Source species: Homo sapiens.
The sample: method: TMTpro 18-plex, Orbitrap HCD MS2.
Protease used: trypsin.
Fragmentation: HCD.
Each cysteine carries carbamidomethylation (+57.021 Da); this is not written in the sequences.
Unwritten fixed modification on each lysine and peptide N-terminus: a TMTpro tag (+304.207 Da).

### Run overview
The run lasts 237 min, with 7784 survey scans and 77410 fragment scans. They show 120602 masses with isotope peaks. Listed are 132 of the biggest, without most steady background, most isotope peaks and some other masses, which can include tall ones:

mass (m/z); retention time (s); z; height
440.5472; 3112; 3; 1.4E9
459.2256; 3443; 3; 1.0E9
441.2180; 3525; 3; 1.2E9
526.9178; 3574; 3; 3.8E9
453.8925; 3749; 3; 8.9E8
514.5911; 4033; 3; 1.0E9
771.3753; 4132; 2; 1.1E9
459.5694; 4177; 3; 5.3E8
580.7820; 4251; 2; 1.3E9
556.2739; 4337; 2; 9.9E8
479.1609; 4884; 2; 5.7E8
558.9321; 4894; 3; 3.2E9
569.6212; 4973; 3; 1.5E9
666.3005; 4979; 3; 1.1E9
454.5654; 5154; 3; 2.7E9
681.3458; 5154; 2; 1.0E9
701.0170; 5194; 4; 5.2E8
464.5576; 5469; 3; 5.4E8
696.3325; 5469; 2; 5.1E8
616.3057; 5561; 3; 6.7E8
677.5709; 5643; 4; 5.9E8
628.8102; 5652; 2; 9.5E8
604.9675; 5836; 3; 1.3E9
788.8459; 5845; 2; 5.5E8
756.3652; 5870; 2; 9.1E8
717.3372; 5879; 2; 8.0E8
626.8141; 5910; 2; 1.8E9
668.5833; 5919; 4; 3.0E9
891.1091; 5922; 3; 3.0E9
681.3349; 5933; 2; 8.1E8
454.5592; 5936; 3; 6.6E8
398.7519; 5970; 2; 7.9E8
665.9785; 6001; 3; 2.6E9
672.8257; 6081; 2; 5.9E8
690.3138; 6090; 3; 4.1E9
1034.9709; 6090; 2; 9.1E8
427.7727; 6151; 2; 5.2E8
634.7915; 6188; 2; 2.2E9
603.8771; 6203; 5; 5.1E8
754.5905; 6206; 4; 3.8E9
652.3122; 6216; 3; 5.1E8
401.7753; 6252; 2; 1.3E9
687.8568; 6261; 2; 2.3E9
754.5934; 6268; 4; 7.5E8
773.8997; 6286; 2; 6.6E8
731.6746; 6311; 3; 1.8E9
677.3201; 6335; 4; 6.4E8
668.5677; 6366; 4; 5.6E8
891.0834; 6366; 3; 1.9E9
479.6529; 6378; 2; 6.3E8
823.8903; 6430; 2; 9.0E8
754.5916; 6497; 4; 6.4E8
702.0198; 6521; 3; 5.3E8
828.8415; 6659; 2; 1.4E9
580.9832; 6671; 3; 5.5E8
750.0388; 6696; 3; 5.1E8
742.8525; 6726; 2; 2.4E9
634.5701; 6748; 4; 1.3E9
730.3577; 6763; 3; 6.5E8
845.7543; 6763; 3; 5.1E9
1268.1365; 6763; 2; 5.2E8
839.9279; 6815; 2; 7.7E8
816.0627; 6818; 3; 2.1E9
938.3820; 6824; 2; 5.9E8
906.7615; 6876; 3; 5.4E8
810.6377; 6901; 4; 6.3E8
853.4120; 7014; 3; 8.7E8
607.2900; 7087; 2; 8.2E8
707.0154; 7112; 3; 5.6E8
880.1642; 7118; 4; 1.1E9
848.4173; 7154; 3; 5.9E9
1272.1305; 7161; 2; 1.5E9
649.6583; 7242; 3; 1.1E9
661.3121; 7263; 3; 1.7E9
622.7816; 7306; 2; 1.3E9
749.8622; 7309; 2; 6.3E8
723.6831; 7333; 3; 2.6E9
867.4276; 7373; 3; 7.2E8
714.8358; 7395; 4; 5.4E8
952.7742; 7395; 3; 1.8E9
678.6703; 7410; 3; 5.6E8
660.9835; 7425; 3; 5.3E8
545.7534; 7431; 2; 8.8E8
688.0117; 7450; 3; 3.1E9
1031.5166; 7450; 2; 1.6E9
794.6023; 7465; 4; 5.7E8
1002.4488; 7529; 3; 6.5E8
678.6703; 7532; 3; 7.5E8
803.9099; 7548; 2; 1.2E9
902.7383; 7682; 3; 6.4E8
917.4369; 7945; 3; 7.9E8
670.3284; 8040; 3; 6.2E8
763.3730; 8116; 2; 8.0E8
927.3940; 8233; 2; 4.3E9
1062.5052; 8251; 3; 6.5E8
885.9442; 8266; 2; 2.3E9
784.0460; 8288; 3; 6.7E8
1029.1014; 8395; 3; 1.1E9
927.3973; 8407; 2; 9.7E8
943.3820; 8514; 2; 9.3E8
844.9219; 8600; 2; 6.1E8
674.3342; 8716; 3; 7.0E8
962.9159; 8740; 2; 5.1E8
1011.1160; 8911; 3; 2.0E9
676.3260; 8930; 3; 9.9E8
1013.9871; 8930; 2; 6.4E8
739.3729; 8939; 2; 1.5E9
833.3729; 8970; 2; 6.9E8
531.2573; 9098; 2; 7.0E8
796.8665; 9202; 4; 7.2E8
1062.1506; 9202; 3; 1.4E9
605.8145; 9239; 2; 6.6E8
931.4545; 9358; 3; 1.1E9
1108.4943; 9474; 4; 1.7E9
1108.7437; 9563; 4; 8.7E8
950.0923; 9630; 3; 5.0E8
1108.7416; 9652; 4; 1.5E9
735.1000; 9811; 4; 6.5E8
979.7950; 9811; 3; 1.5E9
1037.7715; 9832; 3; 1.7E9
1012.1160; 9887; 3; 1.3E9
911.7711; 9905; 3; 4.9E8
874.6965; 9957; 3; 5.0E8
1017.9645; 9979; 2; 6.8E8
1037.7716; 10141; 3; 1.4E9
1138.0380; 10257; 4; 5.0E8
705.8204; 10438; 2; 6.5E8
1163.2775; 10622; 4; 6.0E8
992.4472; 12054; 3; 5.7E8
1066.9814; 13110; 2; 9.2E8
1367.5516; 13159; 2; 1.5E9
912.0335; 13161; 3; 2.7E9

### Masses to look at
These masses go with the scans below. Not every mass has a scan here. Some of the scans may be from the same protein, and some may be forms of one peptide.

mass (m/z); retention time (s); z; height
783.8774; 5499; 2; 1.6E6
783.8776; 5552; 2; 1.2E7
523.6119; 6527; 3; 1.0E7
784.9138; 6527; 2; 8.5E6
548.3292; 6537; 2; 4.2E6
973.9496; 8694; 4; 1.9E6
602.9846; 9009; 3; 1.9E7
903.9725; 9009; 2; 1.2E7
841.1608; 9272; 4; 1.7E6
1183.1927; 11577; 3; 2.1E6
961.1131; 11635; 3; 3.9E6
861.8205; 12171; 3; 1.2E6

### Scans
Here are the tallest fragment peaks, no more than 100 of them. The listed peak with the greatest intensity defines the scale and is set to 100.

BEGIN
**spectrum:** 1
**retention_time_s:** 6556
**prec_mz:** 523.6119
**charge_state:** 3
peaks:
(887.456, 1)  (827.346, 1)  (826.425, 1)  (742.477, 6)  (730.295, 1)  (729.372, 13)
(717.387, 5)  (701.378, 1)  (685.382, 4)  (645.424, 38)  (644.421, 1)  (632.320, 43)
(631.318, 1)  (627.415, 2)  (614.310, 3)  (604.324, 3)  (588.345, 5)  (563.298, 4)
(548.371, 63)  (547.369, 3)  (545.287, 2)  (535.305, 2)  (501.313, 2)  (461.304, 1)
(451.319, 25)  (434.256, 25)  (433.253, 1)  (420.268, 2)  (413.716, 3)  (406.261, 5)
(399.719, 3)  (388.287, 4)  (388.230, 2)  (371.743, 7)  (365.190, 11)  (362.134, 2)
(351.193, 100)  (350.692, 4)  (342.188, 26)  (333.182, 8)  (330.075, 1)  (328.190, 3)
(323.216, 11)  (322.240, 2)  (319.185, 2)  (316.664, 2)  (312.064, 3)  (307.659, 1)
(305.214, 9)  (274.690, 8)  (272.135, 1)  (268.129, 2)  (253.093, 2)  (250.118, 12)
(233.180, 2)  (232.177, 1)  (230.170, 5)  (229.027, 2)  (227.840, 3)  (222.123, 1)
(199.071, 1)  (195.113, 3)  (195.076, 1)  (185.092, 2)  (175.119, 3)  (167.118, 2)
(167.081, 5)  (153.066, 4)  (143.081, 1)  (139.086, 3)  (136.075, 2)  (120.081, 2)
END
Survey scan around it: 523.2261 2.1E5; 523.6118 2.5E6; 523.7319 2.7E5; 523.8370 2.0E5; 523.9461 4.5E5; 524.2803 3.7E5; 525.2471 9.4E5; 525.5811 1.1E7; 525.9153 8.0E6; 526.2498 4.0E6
Proposed sequence: EES[Phospho]PPPPK
Chance of being right: 99%
Protein: RNA-binding protein 6 (RBM6, P78332)
Interpreted peaks: 548.371 -> y2, 632.320 -> b3-98, 645.424 -> y3, 434.256 -> b1, 451.319 -> y1, 729.372 -> b4-98, 323.216 -> y3^2+, 305.214 -> whole tag, 274.690 -> y2^2+, 371.743 -> y4^2+, 742.477 -> y4, 406.261 -> a1, 563.298 -> b2, 195.113 -> int(PP), 420.268 -> y5^2+, 167.118 -> int(PP-28), 535.305 -> a2, 627.415 -> y3-18, 545.287 -> b2-18, 730.295 -> b3, 826.425 -> b5-98, 827.346 -> b4

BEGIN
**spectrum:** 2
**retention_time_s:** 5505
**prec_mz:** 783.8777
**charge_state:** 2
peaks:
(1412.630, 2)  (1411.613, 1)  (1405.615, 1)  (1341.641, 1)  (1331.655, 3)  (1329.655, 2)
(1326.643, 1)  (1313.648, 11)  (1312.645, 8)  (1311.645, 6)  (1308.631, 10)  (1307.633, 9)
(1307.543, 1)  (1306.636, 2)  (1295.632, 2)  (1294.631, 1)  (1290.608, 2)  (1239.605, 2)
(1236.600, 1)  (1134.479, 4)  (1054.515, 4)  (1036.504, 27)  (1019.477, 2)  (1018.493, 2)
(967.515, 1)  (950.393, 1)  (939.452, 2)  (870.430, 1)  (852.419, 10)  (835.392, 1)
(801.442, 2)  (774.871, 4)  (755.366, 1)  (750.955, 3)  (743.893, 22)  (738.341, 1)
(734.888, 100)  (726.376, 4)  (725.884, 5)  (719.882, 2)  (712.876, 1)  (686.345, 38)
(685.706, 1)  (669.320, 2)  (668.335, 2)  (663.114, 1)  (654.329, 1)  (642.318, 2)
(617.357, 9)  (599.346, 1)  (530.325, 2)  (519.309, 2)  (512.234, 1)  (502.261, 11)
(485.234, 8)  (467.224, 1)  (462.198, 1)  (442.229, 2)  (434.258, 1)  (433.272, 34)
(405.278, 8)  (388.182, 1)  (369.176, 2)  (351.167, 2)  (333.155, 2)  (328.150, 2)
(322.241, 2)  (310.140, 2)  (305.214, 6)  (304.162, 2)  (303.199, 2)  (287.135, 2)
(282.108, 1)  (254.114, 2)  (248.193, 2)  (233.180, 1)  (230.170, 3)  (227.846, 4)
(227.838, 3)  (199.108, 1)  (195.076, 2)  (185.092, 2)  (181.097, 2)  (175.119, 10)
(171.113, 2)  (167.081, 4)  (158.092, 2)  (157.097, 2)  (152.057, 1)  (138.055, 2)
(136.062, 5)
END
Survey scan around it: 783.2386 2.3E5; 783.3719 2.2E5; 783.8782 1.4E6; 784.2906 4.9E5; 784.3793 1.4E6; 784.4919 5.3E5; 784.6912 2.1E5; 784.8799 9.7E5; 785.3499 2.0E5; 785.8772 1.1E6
Proposed sequence: QPSPS[Phospho]PSPTER
Chance of being right: 95%
Protein: Protein PML (PML, P29590)
Interpreted peaks: 734.888 -> precursor-98^2+, 686.345 -> y6, 433.272 -> b1, 1036.504 -> y10-98, 502.261 -> y4, 852.419 -> y8-98, 175.119 -> y1, 617.357 -> b3, 405.278 -> a1, 485.234 -> y4-17, 305.214 -> whole tag, 167.081 -> int(PS-18), 1134.479 -> y10, 774.871 -> precursor-18^2+, 668.335 -> y6-18, 287.135 -> y2-17, 171.113 -> int(PT-28), 328.150 -> int(PTE), 669.320 -> y6-17, 158.092 -> y1-17, 157.097 -> int(PS-28), 185.092 -> int(PS), 530.325 -> b2, 939.452 -> y9-98, 310.140 -> int(PTE-18), 304.162 -> y2, 181.097 -> int(PT-18), 755.366 -> y7-98, 599.346 -> b3-18, 199.108 -> int(PT), 967.515 -> b7-98, 388.182 -> y3-17, 950.393 -> y8, 512.234 -> int(PSPTE)

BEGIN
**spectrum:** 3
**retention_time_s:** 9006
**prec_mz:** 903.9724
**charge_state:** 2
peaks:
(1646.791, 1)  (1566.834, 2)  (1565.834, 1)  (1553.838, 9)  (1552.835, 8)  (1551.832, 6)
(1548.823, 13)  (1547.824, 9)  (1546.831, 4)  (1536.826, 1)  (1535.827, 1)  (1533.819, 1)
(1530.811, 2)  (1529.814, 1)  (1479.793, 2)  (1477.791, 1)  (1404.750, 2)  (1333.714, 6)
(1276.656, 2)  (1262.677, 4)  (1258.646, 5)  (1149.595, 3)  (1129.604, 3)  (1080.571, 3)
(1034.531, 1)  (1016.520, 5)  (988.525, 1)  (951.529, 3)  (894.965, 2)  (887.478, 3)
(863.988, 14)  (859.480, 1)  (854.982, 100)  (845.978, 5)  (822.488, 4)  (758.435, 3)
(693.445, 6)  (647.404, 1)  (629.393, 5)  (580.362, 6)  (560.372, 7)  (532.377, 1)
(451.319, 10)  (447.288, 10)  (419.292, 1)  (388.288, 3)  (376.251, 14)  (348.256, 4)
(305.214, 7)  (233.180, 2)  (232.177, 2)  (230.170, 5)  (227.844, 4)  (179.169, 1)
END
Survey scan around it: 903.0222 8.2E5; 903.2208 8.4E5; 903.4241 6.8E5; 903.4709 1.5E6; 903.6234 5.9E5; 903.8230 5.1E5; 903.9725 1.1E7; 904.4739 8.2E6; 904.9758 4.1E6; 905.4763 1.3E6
Proposed sequence: AALS[Phospho]EEELEK
Chance of being right: 99%
Protein: Eukaryotic translation initiation factor 4 gamma 1 (EIF4G1, Q04637)
Interpreted peaks: 854.982 -> precursor-98^2+, 376.251 -> b1, 451.319 -> y1, 447.288 -> b2, 305.214 -> whole tag, 560.372 -> b3, 580.362 -> y2, 1333.714 -> y9-98, 693.445 -> y3, 1258.646 -> b9-98, 629.393 -> b4-98, 1016.520 -> b7-98, 822.488 -> y4, 1262.677 -> y8-98, 348.256 -> a1, 887.478 -> b6-98, 1149.595 -> y7-98, 1129.604 -> b8-98, 758.435 -> b5-98, 951.529 -> y5, 1080.571 -> y6, 894.965 -> precursor-18^2+, 419.292 -> a2, 532.377 -> a3

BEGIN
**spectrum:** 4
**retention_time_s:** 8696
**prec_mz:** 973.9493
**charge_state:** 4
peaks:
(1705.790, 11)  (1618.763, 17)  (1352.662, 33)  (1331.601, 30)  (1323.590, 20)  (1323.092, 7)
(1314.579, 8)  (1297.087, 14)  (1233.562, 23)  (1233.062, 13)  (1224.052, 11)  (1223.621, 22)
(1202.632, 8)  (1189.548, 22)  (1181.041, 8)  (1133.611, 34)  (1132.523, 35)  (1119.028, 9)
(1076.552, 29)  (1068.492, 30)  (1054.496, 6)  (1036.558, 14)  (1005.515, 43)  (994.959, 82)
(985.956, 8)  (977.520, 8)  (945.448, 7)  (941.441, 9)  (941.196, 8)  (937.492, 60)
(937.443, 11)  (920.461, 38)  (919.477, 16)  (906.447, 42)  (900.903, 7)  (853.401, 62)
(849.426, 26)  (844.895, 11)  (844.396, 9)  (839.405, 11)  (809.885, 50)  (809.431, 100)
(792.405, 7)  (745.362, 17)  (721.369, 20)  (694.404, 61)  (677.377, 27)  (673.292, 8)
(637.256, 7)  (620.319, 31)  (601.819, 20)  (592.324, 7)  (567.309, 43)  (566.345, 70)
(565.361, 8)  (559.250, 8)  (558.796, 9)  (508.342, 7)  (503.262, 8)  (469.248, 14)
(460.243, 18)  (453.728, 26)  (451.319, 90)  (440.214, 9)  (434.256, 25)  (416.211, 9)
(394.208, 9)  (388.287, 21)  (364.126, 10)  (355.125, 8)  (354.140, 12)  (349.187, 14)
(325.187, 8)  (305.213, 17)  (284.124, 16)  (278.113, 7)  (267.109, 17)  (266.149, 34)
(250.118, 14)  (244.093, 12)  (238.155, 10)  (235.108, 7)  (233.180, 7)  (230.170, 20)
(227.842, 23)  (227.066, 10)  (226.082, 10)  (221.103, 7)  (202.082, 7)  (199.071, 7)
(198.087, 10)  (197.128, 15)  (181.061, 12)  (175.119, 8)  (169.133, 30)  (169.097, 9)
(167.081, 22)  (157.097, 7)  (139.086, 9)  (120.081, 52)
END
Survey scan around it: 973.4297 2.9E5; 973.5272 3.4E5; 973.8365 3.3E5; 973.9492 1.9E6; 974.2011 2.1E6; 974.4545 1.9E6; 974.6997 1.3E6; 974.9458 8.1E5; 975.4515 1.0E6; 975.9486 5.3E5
Proposed sequence: EGETQGVAFEHESPADFQNSQS[Phospho]PVQDQDK
Chance of being right: 99%
Protein: RNA-binding protein 6 (RBM6, P78332)
Interpreted peaks: 809.431 -> y4, 451.319 -> y1, 994.959 -> b16^2+, 566.345 -> y2, 853.401 -> b13^2+, 694.404 -> y3, 937.492 -> y5, 120.081 -> immonium F, 809.885 -> b12^2+, 1005.515 -> b7, 567.309 -> y7^2+, 906.447 -> b6, 920.461 -> y5-17, 1132.523 -> b18^2+, 1133.611 -> y7, 1352.662 -> b10, 620.319 -> b3, 169.133 -> int(PV-28), 1068.492 -> b17^2+, 1331.601 -> b22-98^2+, 1076.552 -> b8, 677.377 -> y3-17, 849.426 -> b5, 434.256 -> b1, 1233.562 -> b20^2+ M+1, 1189.548 -> b19^2+, 1223.621 -> b9, 601.819 -> y8-98^2+, 721.369 -> b4, 460.243 -> y5-18^2+, 305.213 -> whole tag, 1618.763 -> b12, 745.362 -> b11^2+, 267.109 -> int(EH), 284.124 -> int(PAD), 919.477 -> y5-18, 197.128 -> int(PV), 469.248 -> y5^2+, 1297.087 -> b21^2+, 1036.558 -> y6, 1233.062 -> b20^2+, 354.140 -> int(HES), 244.093 -> int(QD), 1705.790 -> b13, 844.895 -> b13-17^2+, 1224.052 -> b20-18^2+, 937.443 -> b15^2+, 364.126 -> int(S[Phospho]PV), 558.796 -> y7-17^2+, 844.396 -> b13-18^2+, 440.214 -> int(PVQD), 169.097 -> int(PA), 977.520 -> a7, 673.292 -> int(PADFQN), 1202.632 -> y8-98, 985.956 -> b16-18^2+, 1181.041 -> b19-17^2+, 325.187 -> int(PVQ), 559.250 -> int(PADFQ), 592.324 -> a3, 157.097 -> int(GV), 792.405 -> y4-17, 202.082 -> int(NS)

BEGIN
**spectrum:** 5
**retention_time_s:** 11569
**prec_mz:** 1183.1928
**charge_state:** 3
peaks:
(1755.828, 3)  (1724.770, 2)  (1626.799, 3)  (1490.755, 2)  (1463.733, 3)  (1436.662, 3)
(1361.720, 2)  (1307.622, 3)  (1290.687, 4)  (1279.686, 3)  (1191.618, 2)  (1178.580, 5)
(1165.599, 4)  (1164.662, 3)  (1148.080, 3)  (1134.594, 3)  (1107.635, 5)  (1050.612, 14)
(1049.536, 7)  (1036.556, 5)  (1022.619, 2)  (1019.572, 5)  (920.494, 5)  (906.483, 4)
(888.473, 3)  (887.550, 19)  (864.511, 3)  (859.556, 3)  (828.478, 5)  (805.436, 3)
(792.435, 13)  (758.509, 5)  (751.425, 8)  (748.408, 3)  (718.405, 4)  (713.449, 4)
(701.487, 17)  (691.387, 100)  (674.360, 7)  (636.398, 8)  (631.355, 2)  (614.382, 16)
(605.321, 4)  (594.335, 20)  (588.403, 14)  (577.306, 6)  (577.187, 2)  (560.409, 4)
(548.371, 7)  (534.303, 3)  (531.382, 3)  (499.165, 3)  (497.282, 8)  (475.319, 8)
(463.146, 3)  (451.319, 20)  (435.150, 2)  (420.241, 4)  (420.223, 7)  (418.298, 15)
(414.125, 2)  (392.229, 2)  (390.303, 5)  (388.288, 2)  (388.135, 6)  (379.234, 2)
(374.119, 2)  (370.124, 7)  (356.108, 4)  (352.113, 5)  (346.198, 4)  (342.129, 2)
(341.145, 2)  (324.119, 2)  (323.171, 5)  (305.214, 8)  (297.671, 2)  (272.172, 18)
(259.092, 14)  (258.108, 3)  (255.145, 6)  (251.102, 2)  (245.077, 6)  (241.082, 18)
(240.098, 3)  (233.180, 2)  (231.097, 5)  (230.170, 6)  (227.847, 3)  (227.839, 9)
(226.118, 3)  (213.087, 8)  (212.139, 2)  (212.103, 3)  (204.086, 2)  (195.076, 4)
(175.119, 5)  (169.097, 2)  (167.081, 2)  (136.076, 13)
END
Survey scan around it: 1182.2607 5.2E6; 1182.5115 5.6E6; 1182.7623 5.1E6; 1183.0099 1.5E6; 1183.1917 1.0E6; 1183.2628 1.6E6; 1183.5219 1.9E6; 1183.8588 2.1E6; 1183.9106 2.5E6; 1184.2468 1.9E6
Proposed sequence: IGLLGEYGGDS[Phospho]DYEEEEEEEQTPPPQPR
Chance of being right: 98%
Protein: RNA-binding protein 6 (RBM6, P78332)
Interpreted peaks: 691.387 -> y6, 594.335 -> y5, 887.550 -> b6, 272.172 -> y2, 241.082 -> int(EE-18), 701.487 -> b4, 418.298 -> b1, 259.092 -> int(EE), 588.403 -> b3, 1050.612 -> b7, 792.435 -> y7, 136.076 -> immonium Y, 305.214 -> whole tag, 497.282 -> y4, 475.319 -> b2, 420.223 -> int(PPPQ), 674.360 -> y6-17, 370.124 -> int(EEE-18), 1049.536 -> y9, 255.145 -> y2-17, 388.135 -> int(EEE), 577.306 -> y5-17, 920.494 -> y8, 1107.635 -> b8, 175.119 -> y1, 758.509 -> b5, 1178.580 -> y10, 231.097 -> int(EE-28), 390.303 -> a1, 323.171 -> int(PPQ), 560.409 -> a3, 346.198 -> y6^2+, 859.556 -> a6, 1755.828 -> b14-98, 1279.686 -> b10, 226.118 -> int(PQ), 1307.622 -> y11, 1436.662 -> y12, 240.098 -> int(EQ-18), 1463.733 -> b12-98, 1164.662 -> b9, 1626.799 -> b13-98, 258.108 -> int(EQ), 1724.770 -> b13, 297.671 -> y5^2+, 1022.619 -> a7

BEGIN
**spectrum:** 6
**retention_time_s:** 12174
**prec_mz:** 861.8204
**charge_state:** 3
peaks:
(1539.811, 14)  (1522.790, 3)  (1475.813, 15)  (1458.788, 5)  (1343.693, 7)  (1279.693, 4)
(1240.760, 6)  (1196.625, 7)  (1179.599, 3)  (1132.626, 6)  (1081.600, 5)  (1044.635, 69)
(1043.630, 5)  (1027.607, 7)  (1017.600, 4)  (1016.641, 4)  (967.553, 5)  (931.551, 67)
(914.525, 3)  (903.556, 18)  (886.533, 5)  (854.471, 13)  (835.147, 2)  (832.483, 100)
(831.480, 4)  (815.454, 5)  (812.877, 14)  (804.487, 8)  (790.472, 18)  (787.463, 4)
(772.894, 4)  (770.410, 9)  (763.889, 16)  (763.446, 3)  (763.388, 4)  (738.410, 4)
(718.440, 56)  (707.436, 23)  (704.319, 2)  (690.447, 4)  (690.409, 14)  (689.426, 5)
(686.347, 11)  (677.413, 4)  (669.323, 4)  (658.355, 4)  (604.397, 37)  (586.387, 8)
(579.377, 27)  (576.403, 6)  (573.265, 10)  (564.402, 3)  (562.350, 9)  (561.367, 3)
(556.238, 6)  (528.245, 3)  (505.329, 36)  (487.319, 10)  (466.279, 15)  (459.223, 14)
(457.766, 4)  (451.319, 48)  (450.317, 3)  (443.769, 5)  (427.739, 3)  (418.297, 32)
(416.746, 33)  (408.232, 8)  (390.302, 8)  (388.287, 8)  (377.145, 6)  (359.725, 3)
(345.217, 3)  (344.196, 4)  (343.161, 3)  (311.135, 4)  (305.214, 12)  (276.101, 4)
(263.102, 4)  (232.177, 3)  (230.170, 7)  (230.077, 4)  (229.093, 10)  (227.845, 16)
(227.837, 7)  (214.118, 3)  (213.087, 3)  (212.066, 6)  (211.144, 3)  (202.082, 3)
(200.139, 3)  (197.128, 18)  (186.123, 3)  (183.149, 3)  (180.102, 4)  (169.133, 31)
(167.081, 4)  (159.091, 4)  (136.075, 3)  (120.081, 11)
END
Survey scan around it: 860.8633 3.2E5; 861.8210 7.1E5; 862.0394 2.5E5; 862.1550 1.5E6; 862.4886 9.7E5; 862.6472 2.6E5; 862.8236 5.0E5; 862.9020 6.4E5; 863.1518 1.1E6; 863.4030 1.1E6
Proposed sequence: ISVNNVLPVFDNLM[Oxidation]QQK
Chance of being right: 99%
Protein: Cathepsin D (CTSD, P07339)
Interpreted peaks: 832.483 -> b5, 1044.635 -> b7, 931.551 -> b6, 718.440 -> b4, 451.319 -> y1, 604.397 -> b3, 505.329 -> b2, 418.297 -> b1, 169.133 -> int(PV-28), 579.377 -> y2, 707.436 -> y3, 790.472 -> y4-64, 197.128 -> int(PV), 903.556 -> a6, 1475.813 -> y10-64, 1539.811 -> y10, 459.223 -> int(PVFD), 690.409 -> y3-17, 854.471 -> y4, 305.214 -> whole tag, 120.081 -> immonium F, 686.347 -> int(PVFDNL), 487.319 -> b2-18, 573.265 -> int(PVFDN), 229.093 -> int(NN), 770.410 -> y10^2+, 562.350 -> y2-17, 804.487 -> a5, 390.302 -> a1, 586.387 -> b3-18, 1196.625 -> y7, 1343.693 -> y8, 1027.607 -> b7-17, 377.145 -> int(FDN), 1132.626 -> y7-64, 1240.760 -> b9, 576.403 -> a3, 815.454 -> b5-17, 1081.600 -> y6, 689.426 -> y3-18, 967.553 -> y5, 263.102 -> int(FD), 344.196 -> int(PVF), 1017.600 -> y6-64, 690.447 -> a4, 1279.693 -> y8-64, 1016.641 -> a7, 738.410 -> y10-64^2+, 276.101 -> int(M[Oxidation]Q), 230.077 -> int(DN), 186.123 -> int(VN-28), 914.525 -> b6-17, 211.144 -> int(LP), 214.118 -> int(VN), 1522.790 -> y10-17, 202.082 -> int(DN-28), 427.739 -> y4^2+, 1179.599 -> y7-17, 183.149 -> int(LP-28), 343.161 -> int(DNL), 561.367 -> y2-18

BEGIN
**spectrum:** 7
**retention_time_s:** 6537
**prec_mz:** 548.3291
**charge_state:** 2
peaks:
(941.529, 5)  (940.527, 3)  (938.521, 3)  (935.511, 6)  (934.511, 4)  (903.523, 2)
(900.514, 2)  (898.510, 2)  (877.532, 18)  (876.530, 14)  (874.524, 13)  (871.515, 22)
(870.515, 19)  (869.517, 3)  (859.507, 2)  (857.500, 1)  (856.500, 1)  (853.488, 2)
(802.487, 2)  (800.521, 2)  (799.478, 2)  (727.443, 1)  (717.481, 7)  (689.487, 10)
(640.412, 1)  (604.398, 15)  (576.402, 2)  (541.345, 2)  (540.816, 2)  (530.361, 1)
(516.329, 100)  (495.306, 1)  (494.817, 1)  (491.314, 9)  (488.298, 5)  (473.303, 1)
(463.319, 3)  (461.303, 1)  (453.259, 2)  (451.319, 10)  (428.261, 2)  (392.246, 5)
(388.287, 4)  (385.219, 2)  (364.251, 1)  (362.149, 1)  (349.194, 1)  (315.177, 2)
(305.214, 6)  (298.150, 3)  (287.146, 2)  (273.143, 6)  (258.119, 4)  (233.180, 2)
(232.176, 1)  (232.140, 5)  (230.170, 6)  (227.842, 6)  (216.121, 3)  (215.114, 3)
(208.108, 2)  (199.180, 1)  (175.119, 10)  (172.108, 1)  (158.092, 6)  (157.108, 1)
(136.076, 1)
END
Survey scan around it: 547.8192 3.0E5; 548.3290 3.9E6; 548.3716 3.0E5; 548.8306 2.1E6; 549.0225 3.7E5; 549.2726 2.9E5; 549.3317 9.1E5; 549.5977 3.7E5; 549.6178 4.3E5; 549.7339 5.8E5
Proposed sequence: SVLIM[Oxidation]GR
Chance of being right: 99%
Protein: Glutamine--fructose-6-phosphate aminotransferase [isomerizing] 1 (GFPT1, Q06210)
Interpreted peaks: 516.329 -> precursor-64^2+, 604.398 -> b3, 689.487 -> a4, 175.119 -> y1, 491.314 -> b2, 717.481 -> b4, 158.092 -> y1-17, 305.214 -> whole tag, 392.246 -> b1, 232.140 -> y2, 463.319 -> a2, 215.114 -> y2-17, 315.177 -> y3-64, 576.402 -> a3, 428.261 -> y4-64, 800.521 -> b5-64, 903.523 -> b6-18, 541.345 -> y5-64, 473.303 -> b2-18, 364.251 -> a1, 640.412 -> y6-64, 362.149 -> y3-17, 157.108 -> y1-18

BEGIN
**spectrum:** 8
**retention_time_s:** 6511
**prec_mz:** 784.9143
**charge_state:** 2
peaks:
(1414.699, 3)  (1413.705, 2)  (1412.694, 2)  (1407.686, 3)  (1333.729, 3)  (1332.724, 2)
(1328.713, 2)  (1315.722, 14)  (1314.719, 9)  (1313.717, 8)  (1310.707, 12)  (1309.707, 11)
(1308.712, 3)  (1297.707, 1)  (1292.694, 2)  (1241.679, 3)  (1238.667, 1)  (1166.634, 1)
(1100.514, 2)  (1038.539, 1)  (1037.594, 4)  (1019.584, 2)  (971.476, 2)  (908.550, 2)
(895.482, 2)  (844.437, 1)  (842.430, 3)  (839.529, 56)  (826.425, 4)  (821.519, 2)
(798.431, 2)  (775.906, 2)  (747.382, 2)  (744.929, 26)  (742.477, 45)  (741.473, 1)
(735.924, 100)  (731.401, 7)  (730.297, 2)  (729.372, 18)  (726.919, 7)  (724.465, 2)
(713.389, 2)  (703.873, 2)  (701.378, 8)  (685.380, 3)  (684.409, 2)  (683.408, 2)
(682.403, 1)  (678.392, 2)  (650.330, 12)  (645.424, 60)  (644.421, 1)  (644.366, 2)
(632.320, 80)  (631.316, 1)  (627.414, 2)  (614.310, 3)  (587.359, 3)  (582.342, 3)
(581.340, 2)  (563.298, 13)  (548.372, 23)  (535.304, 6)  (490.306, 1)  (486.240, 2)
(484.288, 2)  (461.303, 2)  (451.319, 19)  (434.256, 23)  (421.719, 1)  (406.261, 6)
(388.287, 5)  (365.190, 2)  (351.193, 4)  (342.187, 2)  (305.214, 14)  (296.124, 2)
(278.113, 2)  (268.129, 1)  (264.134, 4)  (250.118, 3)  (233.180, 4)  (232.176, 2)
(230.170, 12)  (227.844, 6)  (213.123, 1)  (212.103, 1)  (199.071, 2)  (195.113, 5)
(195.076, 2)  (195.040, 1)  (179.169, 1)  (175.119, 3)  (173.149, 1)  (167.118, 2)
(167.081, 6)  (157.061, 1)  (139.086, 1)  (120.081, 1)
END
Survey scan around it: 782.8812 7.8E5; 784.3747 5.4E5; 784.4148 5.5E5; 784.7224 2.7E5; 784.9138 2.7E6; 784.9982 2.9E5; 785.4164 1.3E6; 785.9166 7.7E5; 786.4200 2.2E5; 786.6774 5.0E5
The same neutral mass as scan 1, at another charge. Shared peaks include that scan's b1, b2, b3, y1, y2, y3 and y4.
Proposed sequence: EES[Phospho]PPPPK
Chance of being right: 99%
Protein: RNA-binding protein 6 (RBM6, P78332)
Interpreted peaks: 735.924 -> precursor-98^2+, 632.320 -> b3-98, 645.424 -> y3, 839.529 -> y5, 742.477 -> y4, 434.256 -> b1, 548.372 -> y2, 451.319 -> y1, 729.372 -> b4-98, 305.214 -> whole tag, 563.298 -> b2, 406.261 -> a1, 535.304 -> a2, 195.113 -> int(PP), 826.425 -> b5-98, 1037.594 -> y7-98, 627.414 -> y3-18, 730.297 -> b3, 908.550 -> y6-98, 167.118 -> int(PP-28), 775.906 -> precursor-18^2+, 724.465 -> y4-18

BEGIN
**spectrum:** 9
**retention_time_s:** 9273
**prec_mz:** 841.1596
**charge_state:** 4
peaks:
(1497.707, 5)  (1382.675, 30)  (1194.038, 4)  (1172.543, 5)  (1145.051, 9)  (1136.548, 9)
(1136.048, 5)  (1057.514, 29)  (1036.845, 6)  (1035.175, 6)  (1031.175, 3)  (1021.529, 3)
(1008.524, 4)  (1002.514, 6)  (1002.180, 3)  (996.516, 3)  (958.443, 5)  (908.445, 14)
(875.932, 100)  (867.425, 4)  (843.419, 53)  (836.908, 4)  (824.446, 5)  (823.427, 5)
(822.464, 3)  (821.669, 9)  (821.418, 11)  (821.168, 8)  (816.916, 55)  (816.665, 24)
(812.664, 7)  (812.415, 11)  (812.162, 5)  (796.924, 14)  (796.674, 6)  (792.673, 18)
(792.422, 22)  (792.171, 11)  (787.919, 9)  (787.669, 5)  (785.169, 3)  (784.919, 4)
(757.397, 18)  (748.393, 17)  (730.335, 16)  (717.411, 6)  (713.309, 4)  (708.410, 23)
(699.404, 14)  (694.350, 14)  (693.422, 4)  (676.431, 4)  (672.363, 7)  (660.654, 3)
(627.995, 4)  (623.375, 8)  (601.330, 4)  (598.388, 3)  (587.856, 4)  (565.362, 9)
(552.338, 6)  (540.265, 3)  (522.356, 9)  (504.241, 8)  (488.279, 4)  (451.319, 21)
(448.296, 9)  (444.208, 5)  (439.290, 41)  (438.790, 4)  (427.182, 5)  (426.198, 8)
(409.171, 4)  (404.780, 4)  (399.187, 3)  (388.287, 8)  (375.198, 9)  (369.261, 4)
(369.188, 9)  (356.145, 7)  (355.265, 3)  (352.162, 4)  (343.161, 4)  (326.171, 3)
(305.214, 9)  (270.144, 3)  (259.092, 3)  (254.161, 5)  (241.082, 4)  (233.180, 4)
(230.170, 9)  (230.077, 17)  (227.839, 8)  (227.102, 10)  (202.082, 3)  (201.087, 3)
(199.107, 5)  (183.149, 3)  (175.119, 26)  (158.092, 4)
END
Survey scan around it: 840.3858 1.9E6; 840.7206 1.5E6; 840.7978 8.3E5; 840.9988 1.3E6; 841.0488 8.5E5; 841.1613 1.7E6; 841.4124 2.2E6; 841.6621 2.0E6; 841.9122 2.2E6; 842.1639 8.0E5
Proposed sequence: KAS[Phospho]PEAAST[Phospho]PRDPIDVDLPEEAER
Chance of being right: 95%
Other possibilities: KAS[Phospho]PEAAS[Phospho]TPRDPIDVDLPEEAER - 5%
Too few site-determining ions to place the modification firmly.
Protein: Protein PML (PML, P29590)
Interpreted peaks under the best match: 875.932 -> y15^2+, 816.916 -> precursor-98^4+ M+1, 843.419 -> y7, 439.290 -> b3-98^2+, 1382.675 -> y12, 1057.514 -> y9, 175.119 -> y1, 816.665 -> precursor-98^4+, 757.397 -> b9-98^2+, 730.335 -> y6, 694.350 -> int(PRDPID), 227.102 -> int(PE), 305.214 -> whole tag, 369.188 -> int(PRD), 1145.051 -> y21-98^2+, 375.198 -> y3, 504.241 -> y4, 623.375 -> b7-98^2+, 356.145 -> int(PEE), 672.363 -> b7^2+, 552.338 -> b5-98^2+, 1497.707 -> y13, 958.443 -> y8, 1172.543 -> y10, 254.161 -> int(PR), 427.182 -> int(PEEA), 199.107 -> int(PE-28), 713.309 -> y6-17, 369.261 -> b1^2+, 1194.038 -> y21^2+, 587.856 -> b6-98^2+, 836.908 -> precursor-17^4+, 867.425 -> y15-17^2+, 601.330 -> b5^2+, 488.279 -> b3^2+, 404.780 -> b2^2+, 158.092 -> y1-17, 241.082 -> int(EE-18), 201.087 -> int(EA), 259.092 -> int(EE), 326.171 -> int(DPI), 540.265 -> int(PIDVD), 660.654 -> b12^3+

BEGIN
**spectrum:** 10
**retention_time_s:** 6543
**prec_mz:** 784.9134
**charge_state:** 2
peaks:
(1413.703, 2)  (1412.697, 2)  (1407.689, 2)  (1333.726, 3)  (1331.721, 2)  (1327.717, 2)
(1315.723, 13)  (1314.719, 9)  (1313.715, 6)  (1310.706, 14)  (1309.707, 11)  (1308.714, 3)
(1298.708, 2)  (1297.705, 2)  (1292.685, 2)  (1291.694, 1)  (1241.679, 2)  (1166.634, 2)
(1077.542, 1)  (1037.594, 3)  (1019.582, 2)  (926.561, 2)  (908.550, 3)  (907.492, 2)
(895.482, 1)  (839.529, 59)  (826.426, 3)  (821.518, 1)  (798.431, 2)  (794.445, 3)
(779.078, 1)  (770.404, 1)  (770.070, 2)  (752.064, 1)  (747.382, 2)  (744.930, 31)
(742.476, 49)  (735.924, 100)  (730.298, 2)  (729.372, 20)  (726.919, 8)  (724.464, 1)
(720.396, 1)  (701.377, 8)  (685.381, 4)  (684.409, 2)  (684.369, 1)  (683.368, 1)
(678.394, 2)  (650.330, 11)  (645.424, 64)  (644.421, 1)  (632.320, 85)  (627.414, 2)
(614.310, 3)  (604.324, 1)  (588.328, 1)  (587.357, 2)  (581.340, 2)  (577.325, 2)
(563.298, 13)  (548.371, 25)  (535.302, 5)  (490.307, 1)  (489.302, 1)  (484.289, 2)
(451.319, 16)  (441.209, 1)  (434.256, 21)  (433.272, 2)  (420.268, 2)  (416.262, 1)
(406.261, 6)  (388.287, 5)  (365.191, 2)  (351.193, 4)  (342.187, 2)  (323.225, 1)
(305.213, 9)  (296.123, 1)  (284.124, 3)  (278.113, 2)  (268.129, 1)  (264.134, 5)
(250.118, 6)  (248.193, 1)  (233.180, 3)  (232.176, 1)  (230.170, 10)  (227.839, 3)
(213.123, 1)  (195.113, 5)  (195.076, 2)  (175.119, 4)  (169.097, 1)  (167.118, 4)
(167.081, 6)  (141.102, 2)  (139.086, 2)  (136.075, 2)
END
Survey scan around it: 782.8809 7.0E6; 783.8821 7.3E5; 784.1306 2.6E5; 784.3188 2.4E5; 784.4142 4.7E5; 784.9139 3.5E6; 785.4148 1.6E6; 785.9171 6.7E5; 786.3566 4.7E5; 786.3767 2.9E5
Same neutral mass as scan 1, in a different charge state and at about the same time. Recurring here: that scan's b1, b2, b3, y1, y2, y3, y4 and y5^2+.
Proposed sequence: EES[Phospho]PPPPK
Chance of being right: 99%
Protein: RNA-binding protein 6 (RBM6, P78332)
Interpreted peaks: 735.924 -> precursor-98^2+, 632.320 -> b3-98, 645.424 -> y3, 839.529 -> y5, 742.476 -> y4, 548.371 -> y2, 434.256 -> b1, 729.372 -> b4-98, 451.319 -> y1, 563.298 -> b2, 305.213 -> whole tag, 406.261 -> a1, 195.113 -> int(PP), 535.302 -> a2, 167.118 -> int(PP-28), 1037.594 -> y7-98, 826.426 -> b5-98, 908.550 -> y6-98, 730.298 -> b3, 420.268 -> y5^2+, 627.414 -> y3-18, 724.464 -> y4-18

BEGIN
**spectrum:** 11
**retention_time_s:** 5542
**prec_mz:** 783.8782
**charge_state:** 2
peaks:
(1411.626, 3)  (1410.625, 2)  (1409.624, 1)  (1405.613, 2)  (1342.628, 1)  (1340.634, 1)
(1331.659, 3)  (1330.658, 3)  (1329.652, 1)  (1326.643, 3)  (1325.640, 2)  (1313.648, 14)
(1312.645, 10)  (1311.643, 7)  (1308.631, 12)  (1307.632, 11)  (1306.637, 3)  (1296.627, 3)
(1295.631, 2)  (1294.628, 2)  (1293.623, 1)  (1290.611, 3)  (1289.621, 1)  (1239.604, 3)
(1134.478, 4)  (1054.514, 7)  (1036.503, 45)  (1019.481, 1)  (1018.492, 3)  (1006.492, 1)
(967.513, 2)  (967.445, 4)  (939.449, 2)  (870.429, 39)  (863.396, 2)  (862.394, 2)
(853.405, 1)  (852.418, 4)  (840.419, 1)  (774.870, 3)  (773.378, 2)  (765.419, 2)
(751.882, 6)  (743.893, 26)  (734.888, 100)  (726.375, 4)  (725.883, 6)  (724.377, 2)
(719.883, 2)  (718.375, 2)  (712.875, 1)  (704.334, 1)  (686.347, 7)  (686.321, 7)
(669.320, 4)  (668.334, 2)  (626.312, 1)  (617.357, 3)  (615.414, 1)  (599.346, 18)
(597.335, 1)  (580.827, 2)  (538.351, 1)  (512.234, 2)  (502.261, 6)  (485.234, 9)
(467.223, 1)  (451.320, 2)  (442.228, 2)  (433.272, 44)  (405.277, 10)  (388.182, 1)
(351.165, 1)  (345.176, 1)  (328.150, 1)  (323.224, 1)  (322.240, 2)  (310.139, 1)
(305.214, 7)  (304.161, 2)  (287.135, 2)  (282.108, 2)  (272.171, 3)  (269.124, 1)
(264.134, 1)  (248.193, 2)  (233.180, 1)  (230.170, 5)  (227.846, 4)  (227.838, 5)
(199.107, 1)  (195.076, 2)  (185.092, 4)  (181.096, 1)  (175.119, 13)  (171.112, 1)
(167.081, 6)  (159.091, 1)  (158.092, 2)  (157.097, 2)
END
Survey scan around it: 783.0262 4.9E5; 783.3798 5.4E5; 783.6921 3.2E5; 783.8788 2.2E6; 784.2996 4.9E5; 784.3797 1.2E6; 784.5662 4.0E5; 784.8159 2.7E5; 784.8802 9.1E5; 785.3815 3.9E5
Same precursor as scan 2. A modification may sit on another residue here, which would move the fragments between the two sites. The peaks in common include that scan's b1, y1, y2, y4, y6 and y10.
Proposed sequence: QPS[Phospho]PSPSPTER
Chance of being right: 99%
Protein: Protein PML (PML, P29590)
Interpreted peaks: 734.888 -> precursor-98^2+, 1036.503 -> y10-98, 433.272 -> b1, 870.429 -> y8, 599.346 -> b3-98, 175.119 -> y1, 405.277 -> a1, 485.234 -> y4-17, 305.214 -> whole tag, 686.347 -> y6, 502.261 -> y4, 167.081 -> int(PS-18), 1134.478 -> y10, 185.092 -> int(PS), 852.418 -> y8-18, 774.870 -> precursor-18^2+, 157.097 -> int(PS-28), 939.449 -> y9-98, 863.396 -> b5-18, 158.092 -> y1-17, 304.161 -> y2, 773.378 -> y7, 512.234 -> int(PSPTE), 668.334 -> y6-18, 967.513 -> b7-98, 287.135 -> y2-17, 853.405 -> y8-17, 388.182 -> y3-17, 328.150 -> int(PTE), 199.107 -> int(PT), 181.096 -> int(PT-18), 310.139 -> int(PTE-18), 171.112 -> int(PT-28)

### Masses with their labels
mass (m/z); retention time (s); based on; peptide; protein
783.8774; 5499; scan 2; QPSPS[Phospho]PSPTER; PML
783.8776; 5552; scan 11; QPS[Phospho]PSPSPTER; PML
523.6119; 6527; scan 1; EES[Phospho]PPPPK; RBM6
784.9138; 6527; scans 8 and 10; EES[Phospho]PPPPK; RBM6
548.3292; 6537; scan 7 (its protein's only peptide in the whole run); SVLIM[Oxidation]GR; GFPT1 (rests on one peptide)
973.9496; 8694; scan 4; EGETQGVAFEHESPADFQNSQS[Phospho]PVQDQDK; RBM6
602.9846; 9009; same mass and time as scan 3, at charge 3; AALS[Phospho]EEELEK; EIF4G1
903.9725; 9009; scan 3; AALS[Phospho]EEELEK; EIF4G1
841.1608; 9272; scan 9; KAS[Phospho]PEAAST[Phospho]PRDPIDVDLPEEAER (site uncertain); PML
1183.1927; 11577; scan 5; IGLLGEYGGDS[Phospho]DYEEEEEEEQTPPPQPR; RBM6
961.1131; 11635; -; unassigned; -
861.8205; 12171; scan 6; ISVNNVLPVFDNLM[Oxidation]QQK; CTSD

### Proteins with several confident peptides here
- Scans 1, 4, 5, 8 and 10: 3 peptides of RNA-binding protein 6 (RBM6, P78332). These scans cover residues 341-369, 889-896 and 902-929 of its 1123 residues.
- Scans 2, 9 and 11: 2 peptides of Protein PML (PML, P29590). These scans cover residues 34-44 and 401-424 of its 882 residues.